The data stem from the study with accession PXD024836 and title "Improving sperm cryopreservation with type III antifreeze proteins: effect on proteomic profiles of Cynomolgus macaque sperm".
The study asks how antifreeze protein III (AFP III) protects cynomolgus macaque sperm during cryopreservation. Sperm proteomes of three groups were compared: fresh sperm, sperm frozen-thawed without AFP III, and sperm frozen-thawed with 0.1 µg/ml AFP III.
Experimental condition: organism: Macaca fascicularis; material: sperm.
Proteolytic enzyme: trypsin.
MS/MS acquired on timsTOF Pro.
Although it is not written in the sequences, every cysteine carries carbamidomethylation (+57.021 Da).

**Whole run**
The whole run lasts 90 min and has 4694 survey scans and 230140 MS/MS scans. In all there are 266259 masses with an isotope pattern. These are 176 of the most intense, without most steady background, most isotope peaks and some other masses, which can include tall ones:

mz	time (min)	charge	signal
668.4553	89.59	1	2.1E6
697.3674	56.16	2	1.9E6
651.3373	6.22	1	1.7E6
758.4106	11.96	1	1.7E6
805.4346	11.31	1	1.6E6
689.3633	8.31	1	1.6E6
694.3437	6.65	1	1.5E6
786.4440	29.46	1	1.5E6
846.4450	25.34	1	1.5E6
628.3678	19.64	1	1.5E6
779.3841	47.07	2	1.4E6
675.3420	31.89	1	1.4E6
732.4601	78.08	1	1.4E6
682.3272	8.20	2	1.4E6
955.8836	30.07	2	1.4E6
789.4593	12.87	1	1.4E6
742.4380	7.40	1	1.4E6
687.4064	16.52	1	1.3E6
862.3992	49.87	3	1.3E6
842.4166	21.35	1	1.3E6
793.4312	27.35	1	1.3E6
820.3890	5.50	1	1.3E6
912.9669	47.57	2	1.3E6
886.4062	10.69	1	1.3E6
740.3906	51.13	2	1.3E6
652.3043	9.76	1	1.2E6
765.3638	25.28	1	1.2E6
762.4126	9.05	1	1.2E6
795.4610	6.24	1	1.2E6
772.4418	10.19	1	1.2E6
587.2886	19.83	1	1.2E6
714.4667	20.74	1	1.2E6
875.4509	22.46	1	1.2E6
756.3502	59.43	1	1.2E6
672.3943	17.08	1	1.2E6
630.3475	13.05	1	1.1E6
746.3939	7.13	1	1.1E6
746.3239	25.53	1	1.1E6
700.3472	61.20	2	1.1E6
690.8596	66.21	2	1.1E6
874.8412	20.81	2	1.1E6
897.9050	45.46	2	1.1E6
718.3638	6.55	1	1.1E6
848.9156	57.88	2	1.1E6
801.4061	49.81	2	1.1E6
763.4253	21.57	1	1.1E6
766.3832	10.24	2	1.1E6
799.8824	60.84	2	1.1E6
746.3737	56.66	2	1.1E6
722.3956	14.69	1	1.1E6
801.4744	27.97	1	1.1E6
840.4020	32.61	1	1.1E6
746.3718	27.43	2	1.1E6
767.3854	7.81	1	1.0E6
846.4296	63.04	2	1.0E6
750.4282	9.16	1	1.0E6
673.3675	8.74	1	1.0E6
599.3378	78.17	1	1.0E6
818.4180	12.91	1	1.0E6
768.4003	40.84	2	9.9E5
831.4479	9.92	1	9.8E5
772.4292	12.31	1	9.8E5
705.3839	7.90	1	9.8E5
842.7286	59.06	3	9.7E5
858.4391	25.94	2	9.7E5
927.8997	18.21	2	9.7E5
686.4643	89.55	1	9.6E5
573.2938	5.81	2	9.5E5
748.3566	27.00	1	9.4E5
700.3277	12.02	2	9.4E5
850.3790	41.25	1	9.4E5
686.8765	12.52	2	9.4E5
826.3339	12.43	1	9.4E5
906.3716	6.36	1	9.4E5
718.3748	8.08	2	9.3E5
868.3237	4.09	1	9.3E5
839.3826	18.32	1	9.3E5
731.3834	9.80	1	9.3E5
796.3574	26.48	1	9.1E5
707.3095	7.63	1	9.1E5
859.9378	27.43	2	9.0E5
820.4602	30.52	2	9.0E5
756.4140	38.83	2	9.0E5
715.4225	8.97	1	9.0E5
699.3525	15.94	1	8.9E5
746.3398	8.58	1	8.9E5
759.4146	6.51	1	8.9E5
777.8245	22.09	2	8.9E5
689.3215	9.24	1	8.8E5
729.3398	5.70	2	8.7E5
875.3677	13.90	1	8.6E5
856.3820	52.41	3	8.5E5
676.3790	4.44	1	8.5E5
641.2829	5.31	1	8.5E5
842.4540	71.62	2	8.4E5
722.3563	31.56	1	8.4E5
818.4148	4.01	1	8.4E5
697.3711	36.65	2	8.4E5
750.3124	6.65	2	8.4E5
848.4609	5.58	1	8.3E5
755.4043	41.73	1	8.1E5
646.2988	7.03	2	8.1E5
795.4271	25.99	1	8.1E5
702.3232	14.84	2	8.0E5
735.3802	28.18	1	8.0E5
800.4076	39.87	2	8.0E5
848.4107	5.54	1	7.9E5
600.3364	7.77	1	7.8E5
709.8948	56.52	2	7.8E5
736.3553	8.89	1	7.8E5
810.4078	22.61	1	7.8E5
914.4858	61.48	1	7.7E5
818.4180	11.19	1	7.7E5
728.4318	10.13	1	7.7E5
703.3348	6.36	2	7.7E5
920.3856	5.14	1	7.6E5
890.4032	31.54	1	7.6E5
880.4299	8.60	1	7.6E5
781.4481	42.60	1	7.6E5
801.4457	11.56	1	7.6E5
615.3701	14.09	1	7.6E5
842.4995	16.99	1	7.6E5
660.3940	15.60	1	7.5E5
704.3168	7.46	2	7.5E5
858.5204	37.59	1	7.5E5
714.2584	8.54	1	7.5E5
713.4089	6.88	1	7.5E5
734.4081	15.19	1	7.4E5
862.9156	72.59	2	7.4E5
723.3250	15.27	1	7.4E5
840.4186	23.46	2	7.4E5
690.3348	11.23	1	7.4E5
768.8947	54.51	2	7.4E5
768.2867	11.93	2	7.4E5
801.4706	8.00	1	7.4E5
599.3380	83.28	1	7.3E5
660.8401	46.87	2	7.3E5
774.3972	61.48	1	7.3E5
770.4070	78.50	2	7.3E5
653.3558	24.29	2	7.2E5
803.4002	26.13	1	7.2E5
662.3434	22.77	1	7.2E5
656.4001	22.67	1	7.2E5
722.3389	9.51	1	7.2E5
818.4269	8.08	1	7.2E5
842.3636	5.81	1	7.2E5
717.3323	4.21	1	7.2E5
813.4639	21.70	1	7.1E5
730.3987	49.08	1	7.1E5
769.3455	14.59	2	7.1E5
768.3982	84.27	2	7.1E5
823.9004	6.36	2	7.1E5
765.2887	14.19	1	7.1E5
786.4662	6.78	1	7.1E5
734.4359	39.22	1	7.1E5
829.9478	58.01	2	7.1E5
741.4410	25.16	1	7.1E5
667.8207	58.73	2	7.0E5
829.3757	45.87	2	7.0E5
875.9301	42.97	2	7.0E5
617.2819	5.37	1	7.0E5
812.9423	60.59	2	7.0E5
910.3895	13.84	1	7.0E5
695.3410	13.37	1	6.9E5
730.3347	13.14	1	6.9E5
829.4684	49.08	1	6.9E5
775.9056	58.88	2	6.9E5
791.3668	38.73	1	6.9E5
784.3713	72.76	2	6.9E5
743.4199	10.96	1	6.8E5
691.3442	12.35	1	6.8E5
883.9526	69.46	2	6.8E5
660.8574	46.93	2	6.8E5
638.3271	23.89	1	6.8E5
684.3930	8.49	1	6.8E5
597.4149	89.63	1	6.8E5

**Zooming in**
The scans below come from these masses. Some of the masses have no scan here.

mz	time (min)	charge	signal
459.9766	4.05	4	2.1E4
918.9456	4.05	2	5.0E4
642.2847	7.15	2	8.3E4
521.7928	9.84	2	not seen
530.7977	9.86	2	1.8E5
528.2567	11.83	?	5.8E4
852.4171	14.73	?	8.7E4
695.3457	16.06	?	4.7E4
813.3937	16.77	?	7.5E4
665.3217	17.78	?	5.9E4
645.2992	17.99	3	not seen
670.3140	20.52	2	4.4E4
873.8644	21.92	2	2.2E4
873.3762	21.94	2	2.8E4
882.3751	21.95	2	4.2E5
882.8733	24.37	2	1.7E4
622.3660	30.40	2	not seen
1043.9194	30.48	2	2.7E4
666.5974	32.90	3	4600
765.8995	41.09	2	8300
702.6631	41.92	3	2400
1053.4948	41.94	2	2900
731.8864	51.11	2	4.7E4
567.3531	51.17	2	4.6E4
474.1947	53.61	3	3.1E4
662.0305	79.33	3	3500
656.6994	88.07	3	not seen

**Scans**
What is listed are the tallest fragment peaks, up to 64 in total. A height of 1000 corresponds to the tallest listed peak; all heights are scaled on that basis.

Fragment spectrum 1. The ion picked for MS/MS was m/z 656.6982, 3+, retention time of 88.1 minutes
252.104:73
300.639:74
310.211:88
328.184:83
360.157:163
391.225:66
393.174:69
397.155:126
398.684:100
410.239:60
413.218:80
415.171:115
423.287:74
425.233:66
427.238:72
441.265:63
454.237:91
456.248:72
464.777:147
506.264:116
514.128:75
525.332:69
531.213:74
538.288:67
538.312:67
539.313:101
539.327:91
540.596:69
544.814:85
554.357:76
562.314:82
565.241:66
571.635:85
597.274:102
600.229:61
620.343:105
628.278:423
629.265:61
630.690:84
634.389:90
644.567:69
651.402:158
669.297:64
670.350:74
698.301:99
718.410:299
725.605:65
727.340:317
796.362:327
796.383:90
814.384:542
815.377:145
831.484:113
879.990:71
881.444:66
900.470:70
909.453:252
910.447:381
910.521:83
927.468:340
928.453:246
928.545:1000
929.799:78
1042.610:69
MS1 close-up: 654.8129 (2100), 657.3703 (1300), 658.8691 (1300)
Candidate: NHYGGVVSLIPLVLDLMK
Reliability: 0.99
Fragment matches: 928.55: y8 | 814.38: b8 | 628.28: b6 | 910.45: b9-17 | 927.47: b9 | 727.34: b7 | 718.41: y6 | 909.45: b9-18 | 360.16: DLM internal | 651.40: PLVLDL internal | 464.78: y8^2 | 397.16: b3-18 | 506.26: y4 | 415.17: b3 | 831.48: y7 | 398.68: b8-18^2 | 796.38: b8-18 | 310.21: PLV internal | 910.52: y8-18 | 328.18: VLD internal | 252.10: b2 | 441.27: LVLD internal

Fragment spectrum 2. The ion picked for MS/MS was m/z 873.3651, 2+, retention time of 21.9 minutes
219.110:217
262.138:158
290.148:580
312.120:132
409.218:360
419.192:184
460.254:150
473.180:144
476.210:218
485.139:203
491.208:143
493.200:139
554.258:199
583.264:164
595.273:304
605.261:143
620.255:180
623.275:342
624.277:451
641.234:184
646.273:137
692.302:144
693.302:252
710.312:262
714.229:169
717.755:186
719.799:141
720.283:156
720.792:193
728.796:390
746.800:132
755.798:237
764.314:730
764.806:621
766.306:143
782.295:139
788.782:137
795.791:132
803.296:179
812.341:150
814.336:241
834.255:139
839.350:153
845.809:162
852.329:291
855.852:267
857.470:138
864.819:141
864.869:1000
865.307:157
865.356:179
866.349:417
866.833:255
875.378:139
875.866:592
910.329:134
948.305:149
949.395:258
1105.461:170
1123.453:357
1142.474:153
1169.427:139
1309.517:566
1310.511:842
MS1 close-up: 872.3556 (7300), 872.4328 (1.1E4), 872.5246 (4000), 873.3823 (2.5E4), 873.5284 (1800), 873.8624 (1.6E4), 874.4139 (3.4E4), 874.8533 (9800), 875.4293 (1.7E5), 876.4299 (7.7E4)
Candidate: FAAFGESSSSGT[Dehydrated]EMNNK
Reliability: 0.15
Also possible: FAAFGESSSS[Dehydrated]GTEMNNK (confidence 0.10); FAAFGESSS[Dehydrated]SGTEMNNK (confidence 0.10); FAAFGESSSSGTE[Dehydrated]MNNK (confidence 0.05)
These differ only in where the modification sits.
Fragment matches, taking the likeliest candidate: 1310.51: y13+i | 764.31: y15^2 | 290.15: b3 | 1309.52: y13 | 866.35: b9-18 | 728.80: y14^2 | 1123.45: y11 | 623.28: b6 | 710.31: b7 | 949.40: y9 | 755.80: y15-17^2 | 219.11: b2 | 720.28: y14-17^2 | 692.30: b7-18 | 605.26: b6-18 | 719.80: y14-18^2

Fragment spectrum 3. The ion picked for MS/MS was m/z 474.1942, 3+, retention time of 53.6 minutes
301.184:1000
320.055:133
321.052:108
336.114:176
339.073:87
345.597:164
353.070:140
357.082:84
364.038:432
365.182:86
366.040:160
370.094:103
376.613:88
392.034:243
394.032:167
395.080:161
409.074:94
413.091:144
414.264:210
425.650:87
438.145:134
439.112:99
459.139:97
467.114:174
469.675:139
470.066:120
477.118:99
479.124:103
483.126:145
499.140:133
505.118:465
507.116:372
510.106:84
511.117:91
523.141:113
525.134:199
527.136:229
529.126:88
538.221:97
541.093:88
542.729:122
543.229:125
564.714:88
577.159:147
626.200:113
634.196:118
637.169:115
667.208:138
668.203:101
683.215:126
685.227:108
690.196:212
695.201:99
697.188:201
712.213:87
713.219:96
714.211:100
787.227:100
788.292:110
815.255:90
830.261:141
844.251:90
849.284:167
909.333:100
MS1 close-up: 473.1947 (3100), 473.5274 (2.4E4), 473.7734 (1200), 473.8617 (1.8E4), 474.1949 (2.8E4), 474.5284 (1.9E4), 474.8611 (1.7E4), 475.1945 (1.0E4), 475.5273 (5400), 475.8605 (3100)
Candidate: unidentified

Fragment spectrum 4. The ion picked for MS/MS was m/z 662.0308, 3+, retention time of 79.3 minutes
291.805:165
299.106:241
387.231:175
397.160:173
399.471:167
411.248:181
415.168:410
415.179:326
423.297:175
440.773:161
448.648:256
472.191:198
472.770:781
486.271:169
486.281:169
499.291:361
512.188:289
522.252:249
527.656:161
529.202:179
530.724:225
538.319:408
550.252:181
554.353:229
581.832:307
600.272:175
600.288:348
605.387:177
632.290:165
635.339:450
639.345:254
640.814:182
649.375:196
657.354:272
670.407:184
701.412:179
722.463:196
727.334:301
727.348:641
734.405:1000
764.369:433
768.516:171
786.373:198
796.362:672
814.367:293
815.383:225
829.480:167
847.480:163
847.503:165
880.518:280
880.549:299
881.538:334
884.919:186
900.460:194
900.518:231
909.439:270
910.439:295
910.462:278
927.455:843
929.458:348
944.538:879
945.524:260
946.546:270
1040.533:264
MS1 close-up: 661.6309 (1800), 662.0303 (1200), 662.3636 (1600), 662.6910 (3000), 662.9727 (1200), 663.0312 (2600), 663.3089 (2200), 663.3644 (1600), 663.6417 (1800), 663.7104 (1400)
Relative to scan 1, the neutral mass is about 16.00 Da heavier. Recurring here: that scan's b3, b7, b8 and b9. Shifted by that mass, divided by the ion's charge: that scan's y4 to 522.25, y6 to 734.41, y8 to 944.54, y8^2 to 472.77.
Candidate: NHYGGVVSLIPLVLDLM[Oxidation]K
Reliability: 0.99
Fragment matches: 734.41: y6 | 944.54: y8 | 927.46: b9 | 472.77: y8^2 | 796.36: b8-18 | 727.35: b7 | 635.34: y5 | 415.17: b3 | 538.32: PLVLD internal | 910.44: b9-17 | 814.37: b8 | 512.19: b5-17 | 909.44: b9-18 | 1040.53: b10 | 522.25: y4 | 472.19: b4 | 670.41: y12-17^2 | 529.20: b5 | 397.16: b3-18 | 829.48: y7-18 | 847.50: y7 | 440.77: y8-64^2

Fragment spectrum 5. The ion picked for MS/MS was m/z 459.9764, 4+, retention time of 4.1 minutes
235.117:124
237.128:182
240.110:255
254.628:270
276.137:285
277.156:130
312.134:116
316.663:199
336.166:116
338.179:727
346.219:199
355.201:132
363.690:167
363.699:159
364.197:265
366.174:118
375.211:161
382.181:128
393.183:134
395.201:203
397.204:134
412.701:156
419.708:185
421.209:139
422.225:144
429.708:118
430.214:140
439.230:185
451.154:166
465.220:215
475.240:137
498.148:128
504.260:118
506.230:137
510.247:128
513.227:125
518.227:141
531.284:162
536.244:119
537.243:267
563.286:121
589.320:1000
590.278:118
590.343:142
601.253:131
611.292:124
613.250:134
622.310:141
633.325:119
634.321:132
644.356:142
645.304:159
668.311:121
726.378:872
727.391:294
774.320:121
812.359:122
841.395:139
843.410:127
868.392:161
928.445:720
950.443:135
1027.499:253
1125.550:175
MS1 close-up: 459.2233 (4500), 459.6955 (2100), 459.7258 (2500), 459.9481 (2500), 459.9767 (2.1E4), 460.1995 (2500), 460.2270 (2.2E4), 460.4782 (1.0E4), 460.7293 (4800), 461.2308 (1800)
Candidate: THVTHHPVSDHEATLR
Reliability: 0.90
Fragment matches: 589.32: y5 | 726.38: y6 | 338.18: b3 | 928.45: y8 | 1027.50: y9 | 439.23: b4 | 363.70: y6^2 | 412.70: y7-17^2 | 622.31: y11-18^2 | 421.21: y7^2 | 841.40: y7 | 475.24: HVTH internal | 536.24: PVSDH internal

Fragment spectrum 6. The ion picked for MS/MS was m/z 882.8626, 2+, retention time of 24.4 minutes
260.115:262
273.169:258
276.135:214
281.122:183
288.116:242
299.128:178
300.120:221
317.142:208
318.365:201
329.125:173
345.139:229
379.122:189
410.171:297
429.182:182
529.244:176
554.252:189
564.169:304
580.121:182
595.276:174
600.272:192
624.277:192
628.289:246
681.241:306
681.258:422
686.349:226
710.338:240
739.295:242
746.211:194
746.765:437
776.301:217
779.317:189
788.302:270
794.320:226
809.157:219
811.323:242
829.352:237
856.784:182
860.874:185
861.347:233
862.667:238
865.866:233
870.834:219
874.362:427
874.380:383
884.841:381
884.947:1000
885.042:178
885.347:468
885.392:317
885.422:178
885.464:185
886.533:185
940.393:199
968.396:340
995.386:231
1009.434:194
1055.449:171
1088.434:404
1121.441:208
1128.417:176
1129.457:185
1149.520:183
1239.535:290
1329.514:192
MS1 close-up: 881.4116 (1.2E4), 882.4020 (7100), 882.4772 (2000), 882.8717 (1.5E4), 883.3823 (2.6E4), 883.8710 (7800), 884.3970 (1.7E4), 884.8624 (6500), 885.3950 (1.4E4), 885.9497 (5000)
Candidate: unknown

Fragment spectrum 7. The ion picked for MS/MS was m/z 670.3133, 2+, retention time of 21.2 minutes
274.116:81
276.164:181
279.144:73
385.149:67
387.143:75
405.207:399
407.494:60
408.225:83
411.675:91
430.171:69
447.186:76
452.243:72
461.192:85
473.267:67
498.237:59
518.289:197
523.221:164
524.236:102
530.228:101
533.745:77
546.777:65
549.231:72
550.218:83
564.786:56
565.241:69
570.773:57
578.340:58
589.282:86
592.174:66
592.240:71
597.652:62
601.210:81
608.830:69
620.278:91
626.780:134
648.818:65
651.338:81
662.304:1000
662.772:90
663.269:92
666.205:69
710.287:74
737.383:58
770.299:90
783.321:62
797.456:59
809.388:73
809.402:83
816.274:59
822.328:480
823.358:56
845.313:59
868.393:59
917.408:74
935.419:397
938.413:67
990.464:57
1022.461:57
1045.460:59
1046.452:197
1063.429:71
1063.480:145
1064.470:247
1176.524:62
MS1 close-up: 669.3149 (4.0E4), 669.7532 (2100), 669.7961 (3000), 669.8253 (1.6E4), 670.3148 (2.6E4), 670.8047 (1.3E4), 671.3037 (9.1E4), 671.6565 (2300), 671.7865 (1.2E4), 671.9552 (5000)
Candidate: YLQLCPSSDTR
Reliability: 0.99
Fragment matches: 662.30: y6 | 822.33: y7 | 405.21: b3 | 935.42: y8 | 1064.47: b9 | 518.29: b4 | 1046.45: b9-18 | 276.16: y2 | 1063.48: y9 | 411.68: y7^2 | 461.19: y4-17 | 917.41: y8-18 | 565.24: y5 | 1045.46: y9-18

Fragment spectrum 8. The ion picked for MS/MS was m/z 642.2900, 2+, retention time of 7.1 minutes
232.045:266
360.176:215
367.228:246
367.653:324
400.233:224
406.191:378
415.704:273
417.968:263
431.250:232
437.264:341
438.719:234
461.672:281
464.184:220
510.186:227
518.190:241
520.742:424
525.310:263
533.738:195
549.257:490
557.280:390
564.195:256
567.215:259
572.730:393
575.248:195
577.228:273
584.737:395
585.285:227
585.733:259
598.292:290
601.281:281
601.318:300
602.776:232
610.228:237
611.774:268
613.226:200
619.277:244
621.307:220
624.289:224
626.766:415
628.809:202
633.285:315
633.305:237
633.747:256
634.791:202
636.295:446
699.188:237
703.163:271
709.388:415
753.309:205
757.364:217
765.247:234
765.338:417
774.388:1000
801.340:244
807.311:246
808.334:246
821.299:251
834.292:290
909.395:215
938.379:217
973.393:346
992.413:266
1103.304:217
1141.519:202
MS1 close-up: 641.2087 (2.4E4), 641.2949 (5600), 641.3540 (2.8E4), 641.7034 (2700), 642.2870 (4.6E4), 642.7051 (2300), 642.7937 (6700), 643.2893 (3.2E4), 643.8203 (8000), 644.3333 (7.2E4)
Candidate: no peptide assigned

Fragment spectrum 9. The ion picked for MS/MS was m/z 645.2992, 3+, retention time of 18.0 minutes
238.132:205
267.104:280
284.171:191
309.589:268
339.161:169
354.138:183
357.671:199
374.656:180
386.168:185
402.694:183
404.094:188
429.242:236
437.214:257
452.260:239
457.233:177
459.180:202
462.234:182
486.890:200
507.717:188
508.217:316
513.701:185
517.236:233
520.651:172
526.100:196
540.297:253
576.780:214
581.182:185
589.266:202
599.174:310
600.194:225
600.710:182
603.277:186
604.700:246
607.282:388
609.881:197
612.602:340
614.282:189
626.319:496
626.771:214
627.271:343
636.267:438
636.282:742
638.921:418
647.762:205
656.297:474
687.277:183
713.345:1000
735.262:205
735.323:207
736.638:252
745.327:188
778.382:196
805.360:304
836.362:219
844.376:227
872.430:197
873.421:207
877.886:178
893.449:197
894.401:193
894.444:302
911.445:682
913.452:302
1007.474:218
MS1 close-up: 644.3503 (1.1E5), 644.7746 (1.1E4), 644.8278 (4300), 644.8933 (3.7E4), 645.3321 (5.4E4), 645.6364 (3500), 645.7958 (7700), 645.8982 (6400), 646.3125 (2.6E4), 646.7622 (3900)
Candidate: VFSLCNTSNPTSSSPAHK
Reliability: 0.90
Fragment matches: 713.35: y7 | 911.45: y9 | 626.32: y6 | 607.28: b5 | 508.22: FSLC internal | 805.36: b7-17 | 452.26: y4 | 429.24: b4-18 | 844.38: y16^2 | 1007.47: y10-18 | 735.32: y14-18^2 | 589.27: b5-18 | 893.45: y9-18 | 894.40: b17^2 | 284.17: y2

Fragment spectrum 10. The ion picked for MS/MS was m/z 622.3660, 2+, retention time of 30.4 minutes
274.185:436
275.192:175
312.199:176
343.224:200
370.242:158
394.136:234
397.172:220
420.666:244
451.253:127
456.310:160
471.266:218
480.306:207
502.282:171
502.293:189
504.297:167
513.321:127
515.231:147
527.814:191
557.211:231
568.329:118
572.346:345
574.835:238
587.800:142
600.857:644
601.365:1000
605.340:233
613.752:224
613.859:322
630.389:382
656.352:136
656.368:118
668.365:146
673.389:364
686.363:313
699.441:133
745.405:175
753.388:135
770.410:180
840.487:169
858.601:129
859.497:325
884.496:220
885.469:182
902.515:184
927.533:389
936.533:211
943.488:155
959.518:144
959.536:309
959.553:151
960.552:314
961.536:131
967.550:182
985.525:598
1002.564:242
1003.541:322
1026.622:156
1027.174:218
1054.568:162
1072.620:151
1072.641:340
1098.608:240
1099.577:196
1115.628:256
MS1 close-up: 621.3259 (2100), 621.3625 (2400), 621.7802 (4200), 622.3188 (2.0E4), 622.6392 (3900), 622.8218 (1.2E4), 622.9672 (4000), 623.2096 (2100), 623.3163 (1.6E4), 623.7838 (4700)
Candidate: KLTLDK[Carbamyl]LDVR
Reliability: 0.50
Also possible: K[Carbamyl]LTLDKLDVR (confidence 0.40)
These differ only in where the modification sits.
Fragment matches, taking the likeliest candidate: 985.53: y8-17 | 274.19: y2 | 673.39: y5 | 613.86: precursor-17^2 | 1115.63: y9 | 1098.61: y9-17 | 343.22: b3 | 502.29: y4 | 770.41: y6-18 | 456.31: b4 | 451.25: y7^2 | 656.37: y5-17

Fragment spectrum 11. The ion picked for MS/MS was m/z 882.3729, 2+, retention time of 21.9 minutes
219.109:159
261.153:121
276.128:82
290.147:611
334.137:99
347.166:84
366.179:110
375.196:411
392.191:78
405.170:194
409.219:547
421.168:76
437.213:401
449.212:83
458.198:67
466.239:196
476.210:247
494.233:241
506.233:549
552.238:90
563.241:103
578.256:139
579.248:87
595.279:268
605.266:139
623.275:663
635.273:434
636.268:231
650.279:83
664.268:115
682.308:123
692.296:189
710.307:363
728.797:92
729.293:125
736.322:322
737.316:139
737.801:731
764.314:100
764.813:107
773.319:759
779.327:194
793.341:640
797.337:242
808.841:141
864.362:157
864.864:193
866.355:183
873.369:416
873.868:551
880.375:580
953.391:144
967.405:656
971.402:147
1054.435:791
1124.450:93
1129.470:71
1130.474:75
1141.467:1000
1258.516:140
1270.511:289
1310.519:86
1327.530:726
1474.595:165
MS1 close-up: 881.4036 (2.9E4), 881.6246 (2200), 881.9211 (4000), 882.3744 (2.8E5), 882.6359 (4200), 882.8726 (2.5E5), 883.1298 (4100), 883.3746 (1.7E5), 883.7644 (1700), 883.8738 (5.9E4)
Candidate: FAAFGESSSSGTEMNNK
Reliability: 0.99
Fragment matches: 1141.47: y11 | 1054.44: y10 | 773.32: y15^2 | 737.80: y14^2 | 1327.53: y13 | 623.28: b6 | 967.41: y9 | 793.34: y7 | 290.15: b3 | 880.38: y8 | 873.87: precursor-18^2+i | 506.23: y4 | 409.22: a4 | 635.27: y5 | 873.37: precursor-18^2 | 375.20: y3 | 437.21: b4 | 710.31: b7 | 736.32: y6 | 1270.51: y12 | 595.28: a6 | 797.34: b8 | 494.23: b5 | 466.24: a5 | 779.33: b8-18 | 405.17: AFGE internal | 692.30: b7-18 | 866.36: b9-18 | 1474.60: y14 | 219.11: b2 | 971.40: b10 | 953.39: b10-18 | 808.84: y16^2 | 1258.52: b13 | 605.27: b6-18 | 729.29: y14-17^2 | 682.31: a7 | 261.15: y2 | 664.27: y13^2 | 764.81: y15-17^2 | 764.31: y15-18^2 | 334.14: FGE internal | 1124.45: y11-17 | 728.80: y14-18^2 | 347.17: AAFG internal | 421.17: FGES internal | 1130.47: b12+i | 1129.47: b12

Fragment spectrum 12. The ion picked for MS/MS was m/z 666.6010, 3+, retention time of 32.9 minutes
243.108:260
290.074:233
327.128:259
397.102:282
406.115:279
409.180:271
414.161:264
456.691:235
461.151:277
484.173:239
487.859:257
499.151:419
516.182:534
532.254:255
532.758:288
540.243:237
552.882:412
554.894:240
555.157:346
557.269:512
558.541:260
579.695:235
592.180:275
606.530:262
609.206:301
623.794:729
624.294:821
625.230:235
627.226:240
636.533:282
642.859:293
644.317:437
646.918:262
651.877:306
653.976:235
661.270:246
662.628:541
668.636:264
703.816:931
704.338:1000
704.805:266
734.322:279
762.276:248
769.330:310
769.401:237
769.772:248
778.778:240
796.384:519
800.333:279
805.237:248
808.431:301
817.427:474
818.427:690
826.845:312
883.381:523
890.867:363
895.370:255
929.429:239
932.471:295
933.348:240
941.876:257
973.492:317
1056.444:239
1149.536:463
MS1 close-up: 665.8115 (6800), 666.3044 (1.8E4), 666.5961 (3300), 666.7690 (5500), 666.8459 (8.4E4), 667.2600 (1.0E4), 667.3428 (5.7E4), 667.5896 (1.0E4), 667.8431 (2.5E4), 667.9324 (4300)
Candidate: GCENMCPSMNLFSHGTR
Reliability: 0.99
Fragment matches: 704.34: y6 | 703.82: y12^2 | 624.29: y11^2+i | 623.79: y11^2 | 557.27: y5 | 817.43: y7 | 1149.54: y10 | 890.87: y15^2 | 769.33: y13^2 | 406.12: NMC internal | 461.15: b4 | 592.18: b5 | 540.24: y5-17

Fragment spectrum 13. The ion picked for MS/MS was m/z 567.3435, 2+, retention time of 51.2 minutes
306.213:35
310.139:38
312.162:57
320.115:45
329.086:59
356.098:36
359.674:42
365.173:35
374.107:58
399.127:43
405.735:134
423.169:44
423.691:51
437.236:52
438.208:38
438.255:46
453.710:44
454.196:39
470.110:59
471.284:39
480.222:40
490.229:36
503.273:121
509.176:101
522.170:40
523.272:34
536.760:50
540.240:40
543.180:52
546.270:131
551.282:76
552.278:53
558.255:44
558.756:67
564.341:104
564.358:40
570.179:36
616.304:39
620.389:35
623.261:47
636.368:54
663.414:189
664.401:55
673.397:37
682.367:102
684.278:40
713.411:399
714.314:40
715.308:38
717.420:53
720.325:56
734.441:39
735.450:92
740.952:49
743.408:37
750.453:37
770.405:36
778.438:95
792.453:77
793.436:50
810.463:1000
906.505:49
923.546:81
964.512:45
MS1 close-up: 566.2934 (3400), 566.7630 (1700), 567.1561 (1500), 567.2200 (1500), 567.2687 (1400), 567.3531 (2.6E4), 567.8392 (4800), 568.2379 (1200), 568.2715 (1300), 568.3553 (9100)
Candidate: LPLPPLENLK
Reliability: 0.80
Fragment matches: 810.46: y7 | 713.41: y6 | 405.74: y7^2 | 503.27: y4 | 923.55: y8 | 792.45: y7-18 | 437.24: PPLE internal | 793.44: y7-17 | 306.21: b3-18

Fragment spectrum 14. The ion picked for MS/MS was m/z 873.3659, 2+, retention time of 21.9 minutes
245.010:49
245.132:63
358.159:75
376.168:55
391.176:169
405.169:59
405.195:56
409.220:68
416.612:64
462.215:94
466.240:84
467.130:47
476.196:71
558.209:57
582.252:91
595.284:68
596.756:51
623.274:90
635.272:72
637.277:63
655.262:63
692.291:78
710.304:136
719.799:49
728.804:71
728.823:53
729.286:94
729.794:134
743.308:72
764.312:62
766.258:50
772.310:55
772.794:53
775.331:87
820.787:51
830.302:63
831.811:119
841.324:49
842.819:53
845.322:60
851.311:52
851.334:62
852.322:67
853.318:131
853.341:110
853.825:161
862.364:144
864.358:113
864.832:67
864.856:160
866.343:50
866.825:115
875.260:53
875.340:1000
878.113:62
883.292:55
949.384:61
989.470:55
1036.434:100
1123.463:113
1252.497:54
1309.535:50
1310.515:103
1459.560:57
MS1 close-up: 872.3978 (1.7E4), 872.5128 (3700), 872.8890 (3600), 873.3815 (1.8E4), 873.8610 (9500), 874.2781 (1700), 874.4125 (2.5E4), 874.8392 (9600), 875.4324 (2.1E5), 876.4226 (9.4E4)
Relative to scan 11, the neutral mass is about 18.01 Da lighter. Recurring here: scan 11's b6, b7 and y5. Shifted by that mass: that scan's y7 to 775.33, y8 to 862.36, y9 to 949.38, y10 to 1036.43, y11 to 1123.46.
Candidate: FAAFGESSSSGT[Dehydrated]EMNNK
Reliability: 0.75
Also possible: FAAFGESSSS[Dehydrated]GTEMNNK (confidence 0.10); FAAFGESSSSGTE[Dehydrated]MNNK (confidence 0.05)
These differ only in where the modification sits.
Fragment matches, taking the likeliest candidate: 864.86: precursor-17^2 | 862.36: y8 | 710.30: b7 | 864.36: precursor-18^2 | 1123.46: y11 | 1036.43: y10 | 623.27: b6 | 775.33: y7 | 692.29: b7-18 | 635.27: y5 | 728.80: y14^2 | 595.28: a6 | 655.26: y13^2 | 764.31: y15^2 | 949.38: y9 | 845.32: y8-17 | 405.17: AFGE internal | 1252.50: y12 | 866.34: b9-18 | 1309.54: y13 | 719.80: y14-18^2

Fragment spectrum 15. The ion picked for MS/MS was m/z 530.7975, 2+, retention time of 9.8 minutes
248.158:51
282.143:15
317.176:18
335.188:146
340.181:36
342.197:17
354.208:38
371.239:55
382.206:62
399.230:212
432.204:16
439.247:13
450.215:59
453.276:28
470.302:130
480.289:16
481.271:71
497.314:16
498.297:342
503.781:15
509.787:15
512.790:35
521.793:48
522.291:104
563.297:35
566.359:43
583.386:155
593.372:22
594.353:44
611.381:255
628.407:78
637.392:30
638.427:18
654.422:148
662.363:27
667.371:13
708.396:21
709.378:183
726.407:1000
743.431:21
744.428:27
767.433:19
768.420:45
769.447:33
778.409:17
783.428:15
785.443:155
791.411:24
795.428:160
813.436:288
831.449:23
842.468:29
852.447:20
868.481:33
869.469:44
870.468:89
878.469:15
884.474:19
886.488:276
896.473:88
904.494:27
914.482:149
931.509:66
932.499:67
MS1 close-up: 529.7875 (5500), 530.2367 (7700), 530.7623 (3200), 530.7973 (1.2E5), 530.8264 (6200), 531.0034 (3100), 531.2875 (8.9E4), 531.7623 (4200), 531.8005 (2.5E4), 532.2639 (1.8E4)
Candidate: RLEVLDSTK
Reliability: 0.99
Fragment matches: 726.41: b6 | 498.30: b4 | 813.44: b7 | 886.49: a8 | 611.38: b5 | 399.23: b3 | 709.38: b6-17 | 795.43: b7-18 | 583.39: a5 | 785.44: a7 | 914.48: b8 | 335.19: y3 | 470.30: a4 | 896.47: b8-18 | 481.27: b4-17 | 382.21: b3-17 | 450.22: y4 | 371.24: a3 | 248.16: y2 | 521.79: precursor-18^2 | 594.35: b5-17 | 563.30: y5 | 662.36: y6 | 904.49: y8 | 791.41: y7 | 593.37: b5-18 | 708.40: b6-18 | 317.18: y3-18 | 342.20: LEV internal | 480.29: b4-18 | 432.20: y4-18

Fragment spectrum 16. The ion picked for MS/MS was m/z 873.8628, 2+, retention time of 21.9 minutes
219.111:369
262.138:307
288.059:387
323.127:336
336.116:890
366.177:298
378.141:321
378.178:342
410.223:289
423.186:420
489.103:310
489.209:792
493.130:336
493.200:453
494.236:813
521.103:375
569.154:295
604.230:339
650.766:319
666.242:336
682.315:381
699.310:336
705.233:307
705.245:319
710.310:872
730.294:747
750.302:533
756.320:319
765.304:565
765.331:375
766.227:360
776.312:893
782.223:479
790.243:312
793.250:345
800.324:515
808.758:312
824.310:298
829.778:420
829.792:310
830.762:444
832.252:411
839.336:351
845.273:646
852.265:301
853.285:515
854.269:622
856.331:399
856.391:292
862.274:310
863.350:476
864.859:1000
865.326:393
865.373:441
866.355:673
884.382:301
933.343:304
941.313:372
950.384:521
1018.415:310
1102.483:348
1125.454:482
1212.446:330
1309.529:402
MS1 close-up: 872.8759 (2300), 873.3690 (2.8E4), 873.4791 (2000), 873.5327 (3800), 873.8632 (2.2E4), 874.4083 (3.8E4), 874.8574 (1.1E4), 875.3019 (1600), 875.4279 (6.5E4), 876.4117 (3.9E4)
Candidate: FAAFGESSSSGTEMNN[Ammonia-loss]K
Reliability: 0.20
Also possible: FAAFGESSSSGTEMN[Ammonia-loss]NK (confidence 0.20)
These differ only in where the modification sits.
Fragment matches, taking the likeliest candidate: 864.86: precursor-18^2 | 776.31: y7 | 710.31: b7 | 494.24: b5 | 489.21: y4 | 866.36: b9-18 | 950.38: y9 | 800.32: y16^2 | 863.35: y8 | 682.32: a7 | 219.11: b2

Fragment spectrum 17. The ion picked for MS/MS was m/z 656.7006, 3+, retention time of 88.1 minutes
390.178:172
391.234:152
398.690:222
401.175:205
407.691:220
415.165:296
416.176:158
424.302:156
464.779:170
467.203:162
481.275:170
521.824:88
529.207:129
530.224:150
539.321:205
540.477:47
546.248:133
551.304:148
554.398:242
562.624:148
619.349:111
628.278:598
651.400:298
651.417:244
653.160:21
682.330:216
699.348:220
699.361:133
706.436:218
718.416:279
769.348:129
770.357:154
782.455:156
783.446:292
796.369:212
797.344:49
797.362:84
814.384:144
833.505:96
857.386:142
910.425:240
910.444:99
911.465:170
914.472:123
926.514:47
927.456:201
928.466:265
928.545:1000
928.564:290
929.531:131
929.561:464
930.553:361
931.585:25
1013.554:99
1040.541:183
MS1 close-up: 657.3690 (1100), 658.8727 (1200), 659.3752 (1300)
The same precursor as scan 1 and at about the same time. The peaks in common include scan 1's b3, b6, b8, b9, y6, y8 and y8^2.
Candidate: NHYGGVVSLIPLVLDLMK
Reliability: 0.99
Fragment matches: 928.55: y8 | 628.28: b6 | 651.40: PLVLDL internal | 415.17: b3 | 718.42: y6 | 398.69: b8-18^2 | 407.69: b8^2 | 796.37: b8-18 | 927.46: b9 | 1040.54: b10 | 464.78: y8^2 | 391.23: y3 | 814.38: b8 | 529.21: b5 | 619.35: y5 | 910.44: b9-17 | 797.36: b8-17

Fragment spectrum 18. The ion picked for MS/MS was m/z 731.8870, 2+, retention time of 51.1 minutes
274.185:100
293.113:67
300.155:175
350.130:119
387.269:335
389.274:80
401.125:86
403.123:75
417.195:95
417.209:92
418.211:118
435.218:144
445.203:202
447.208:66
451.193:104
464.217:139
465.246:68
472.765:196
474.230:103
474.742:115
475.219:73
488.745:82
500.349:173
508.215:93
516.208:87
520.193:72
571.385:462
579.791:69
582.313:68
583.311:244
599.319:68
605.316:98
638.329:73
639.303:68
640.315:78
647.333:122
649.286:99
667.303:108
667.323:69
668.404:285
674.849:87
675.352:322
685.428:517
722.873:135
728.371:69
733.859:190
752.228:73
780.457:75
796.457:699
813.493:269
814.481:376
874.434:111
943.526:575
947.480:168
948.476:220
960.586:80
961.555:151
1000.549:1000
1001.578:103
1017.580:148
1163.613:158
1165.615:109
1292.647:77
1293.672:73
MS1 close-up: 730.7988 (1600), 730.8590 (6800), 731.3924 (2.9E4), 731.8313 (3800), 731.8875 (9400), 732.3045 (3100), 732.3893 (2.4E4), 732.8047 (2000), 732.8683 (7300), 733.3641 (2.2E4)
Candidate: LGEYGFQ[Ammonia-loss]NAILVR
Reliability: 0.20
Also possible: LGEYGFQ[Ammonia-loss]NALIVR (confidence 0.20)
The sequence fits with Ile and with Leu.
Fragment matches, taking the likeliest candidate: 1000.55: y9 | 796.46: y7 | 943.53: y8 | 685.43: y6 | 571.39: y5 | 387.27: y3 | 675.35: y12^2 | 668.40: y6-17 | 445.20: b4-18 | 300.16: b3 | 500.35: y4 | 1163.61: y10 | 722.87: precursor-18^2 | 350.13: GEY internal | 667.30: b6 | 274.19: y2 | 649.29: b6-18 | 1292.65: y11 | 582.31: y10^2 | 293.11: EY internal

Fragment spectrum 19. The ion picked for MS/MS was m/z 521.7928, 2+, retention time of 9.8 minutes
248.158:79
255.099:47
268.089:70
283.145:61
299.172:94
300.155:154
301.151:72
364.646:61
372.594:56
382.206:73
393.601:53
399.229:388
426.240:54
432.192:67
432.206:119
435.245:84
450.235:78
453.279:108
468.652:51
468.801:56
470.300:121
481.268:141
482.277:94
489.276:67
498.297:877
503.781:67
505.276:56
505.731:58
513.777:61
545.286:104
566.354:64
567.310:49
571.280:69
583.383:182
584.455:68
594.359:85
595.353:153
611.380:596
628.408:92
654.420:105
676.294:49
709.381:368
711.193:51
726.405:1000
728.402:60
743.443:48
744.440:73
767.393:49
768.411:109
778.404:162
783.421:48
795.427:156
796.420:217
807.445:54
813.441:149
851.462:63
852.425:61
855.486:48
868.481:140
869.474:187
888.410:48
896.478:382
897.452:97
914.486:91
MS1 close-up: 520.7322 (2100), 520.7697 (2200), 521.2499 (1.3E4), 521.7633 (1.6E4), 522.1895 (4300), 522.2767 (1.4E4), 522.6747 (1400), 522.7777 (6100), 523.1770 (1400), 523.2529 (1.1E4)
Candidate: RLEVLDST[Dehydrated]K
Reliability: 0.40
Also possible: RLEVLDS[Dehydrated]TK (confidence 0.25)
These differ only in where the modification sits.
Fragment matches, taking the likeliest candidate: 726.41: b6 | 498.30: b4 | 611.38: b5 | 399.23: b3 | 896.48: b8 | 709.38: b6-17 | 796.42: b7-17 | 583.38: a5 | 795.43: b7-18 | 300.16: y3-17 | 813.44: b7 | 481.27: b4-17 | 868.48: y8-18 | 470.30: a4 | 432.21: y4 | 545.29: y5 | 299.17: y3-18 | 594.36: b5-17 | 382.21: b3-17

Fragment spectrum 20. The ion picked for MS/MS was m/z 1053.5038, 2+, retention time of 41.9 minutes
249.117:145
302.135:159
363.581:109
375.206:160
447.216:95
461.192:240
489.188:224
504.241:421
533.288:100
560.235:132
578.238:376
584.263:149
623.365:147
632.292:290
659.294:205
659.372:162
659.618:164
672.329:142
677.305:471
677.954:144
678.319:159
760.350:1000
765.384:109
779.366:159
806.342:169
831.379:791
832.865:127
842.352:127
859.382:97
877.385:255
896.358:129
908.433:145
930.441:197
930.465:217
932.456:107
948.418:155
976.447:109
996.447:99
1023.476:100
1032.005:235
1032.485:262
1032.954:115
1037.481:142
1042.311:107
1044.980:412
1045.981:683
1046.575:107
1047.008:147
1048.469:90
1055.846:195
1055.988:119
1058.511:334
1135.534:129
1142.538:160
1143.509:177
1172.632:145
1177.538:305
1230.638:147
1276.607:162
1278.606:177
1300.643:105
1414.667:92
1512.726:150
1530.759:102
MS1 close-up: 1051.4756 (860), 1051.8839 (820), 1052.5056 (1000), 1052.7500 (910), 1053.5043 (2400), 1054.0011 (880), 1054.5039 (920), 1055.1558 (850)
Candidate: EFTEAVEAK[Carbamyl]QVAQQEAER
Reliability: 0.90
Fragment matches: 760.35: y6 | 831.38: y7 | 677.31: b6 | 504.24: y4 | 1044.98: precursor-17^2 | 578.24: b5 | 1058.51: y9 | 632.29: y5 | 877.39: b8 | 489.19: b4-18 | 930.47: y8 | 659.29: b6-18 | 806.34: b7 | 249.12: a2 | 560.24: b5-18 | 1300.64: y11 | 859.38: b8-18 | 1048.47: b9

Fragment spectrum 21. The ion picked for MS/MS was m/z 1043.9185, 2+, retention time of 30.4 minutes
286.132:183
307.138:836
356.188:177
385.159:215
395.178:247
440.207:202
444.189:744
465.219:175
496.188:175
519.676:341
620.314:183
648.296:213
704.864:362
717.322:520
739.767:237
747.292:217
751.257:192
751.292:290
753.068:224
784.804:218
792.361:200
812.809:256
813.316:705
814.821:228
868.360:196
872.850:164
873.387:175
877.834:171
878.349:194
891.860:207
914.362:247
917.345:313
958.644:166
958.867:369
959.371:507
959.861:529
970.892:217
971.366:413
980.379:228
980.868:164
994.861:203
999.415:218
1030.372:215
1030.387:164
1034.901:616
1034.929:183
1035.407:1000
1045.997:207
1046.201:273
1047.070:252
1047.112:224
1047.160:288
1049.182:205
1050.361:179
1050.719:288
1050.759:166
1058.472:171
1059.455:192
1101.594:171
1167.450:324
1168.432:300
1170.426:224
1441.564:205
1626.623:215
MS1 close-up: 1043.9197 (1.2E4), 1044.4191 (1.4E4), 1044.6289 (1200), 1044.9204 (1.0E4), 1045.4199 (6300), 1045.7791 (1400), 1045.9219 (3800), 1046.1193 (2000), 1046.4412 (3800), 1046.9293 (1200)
Candidate: VAYEGQSWHDYCFHCK
Reliability: 0.99
Fragment matches: 1035.41: precursor-17^2 | 307.14: y2 | 813.32: b13-18^2 | 717.32: b7-18 | 959.37: y14^2+i | 958.87: y14^2 | 751.29: y5 | 812.81: y12^2 | 914.36: y6 | 970.89: b15^2 | 1626.62: b13-17 | 648.30: b6 | 1034.93: precursor-18^2 | 1058.47: b9

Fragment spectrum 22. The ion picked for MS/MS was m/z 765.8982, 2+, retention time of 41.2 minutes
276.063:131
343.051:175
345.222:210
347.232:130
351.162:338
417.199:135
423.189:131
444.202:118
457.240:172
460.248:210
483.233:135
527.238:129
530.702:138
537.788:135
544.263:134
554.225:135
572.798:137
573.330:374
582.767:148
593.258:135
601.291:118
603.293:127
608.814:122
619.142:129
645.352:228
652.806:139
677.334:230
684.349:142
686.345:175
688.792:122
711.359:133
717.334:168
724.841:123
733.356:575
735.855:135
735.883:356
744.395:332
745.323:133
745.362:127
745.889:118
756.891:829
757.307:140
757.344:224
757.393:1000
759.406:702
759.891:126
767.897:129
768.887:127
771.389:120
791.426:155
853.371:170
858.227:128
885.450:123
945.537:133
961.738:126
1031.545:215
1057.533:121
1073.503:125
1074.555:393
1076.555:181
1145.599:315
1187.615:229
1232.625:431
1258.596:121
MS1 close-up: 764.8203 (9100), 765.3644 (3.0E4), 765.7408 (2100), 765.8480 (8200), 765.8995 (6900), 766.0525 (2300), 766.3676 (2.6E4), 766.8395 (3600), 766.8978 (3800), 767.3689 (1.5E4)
Candidate: QAVSASGK[Carbamyl]WLDGIR
Reliability: 0.90
Fragment matches: 757.39: precursor-17^2 | 756.89: precursor-18^2 | 759.41: y6 | 1232.63: y11 | 1074.56: y9 | 573.33: y5 | 1145.60: y10 | 345.22: y3 | 460.25: y4 | 457.24: b5 | 537.79: y9^2 | 544.26: b6 | 527.24: b6-17 | 1057.53: y9-17 | 601.29: b7

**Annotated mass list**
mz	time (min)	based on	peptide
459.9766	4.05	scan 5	THVTHHPVSDHEATLR
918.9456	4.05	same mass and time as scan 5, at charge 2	THVTHHPVSDHEATLR
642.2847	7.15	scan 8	not assigned
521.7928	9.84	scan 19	RLEVLDST[Dehydrated]K (only a guess)
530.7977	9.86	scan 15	RLEVLDSTK
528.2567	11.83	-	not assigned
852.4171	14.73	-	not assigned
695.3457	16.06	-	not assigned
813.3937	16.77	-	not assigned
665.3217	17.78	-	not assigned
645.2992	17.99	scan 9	VFSLCNTSNPTSSSPAHK
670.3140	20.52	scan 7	YLQLCPSSDTR
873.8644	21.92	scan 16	FAAFGESSSSGTEMNN[Ammonia-loss]K (only a guess)
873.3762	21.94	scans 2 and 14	FAAFGESSSSGT[Dehydrated]EMNNK (site uncertain)
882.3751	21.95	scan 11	FAAFGESSSSGTEMNNK
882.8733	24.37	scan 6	not assigned
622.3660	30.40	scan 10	KLTLDK[Carbamyl]LDVR (site uncertain)
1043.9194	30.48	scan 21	VAYEGQSWHDYCFHCK
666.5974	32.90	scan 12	GCENMCPSMNLFSHGTR
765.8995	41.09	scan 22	QAVSASGK[Carbamyl]WLDGIR
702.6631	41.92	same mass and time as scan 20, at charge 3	EFTEAVEAK[Carbamyl]QVAQQEAER
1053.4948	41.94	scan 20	EFTEAVEAK[Carbamyl]QVAQQEAER
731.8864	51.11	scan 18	LGEYGFQ[Ammonia-loss]NAILVR (only a guess)
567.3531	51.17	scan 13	LPLPPLENLK (uncertain)
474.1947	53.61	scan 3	not assigned
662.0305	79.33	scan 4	NHYGGVVSLIPLVLDLM[Oxidation]K
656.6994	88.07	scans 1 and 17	NHYGGVVSLIPLVLDLMK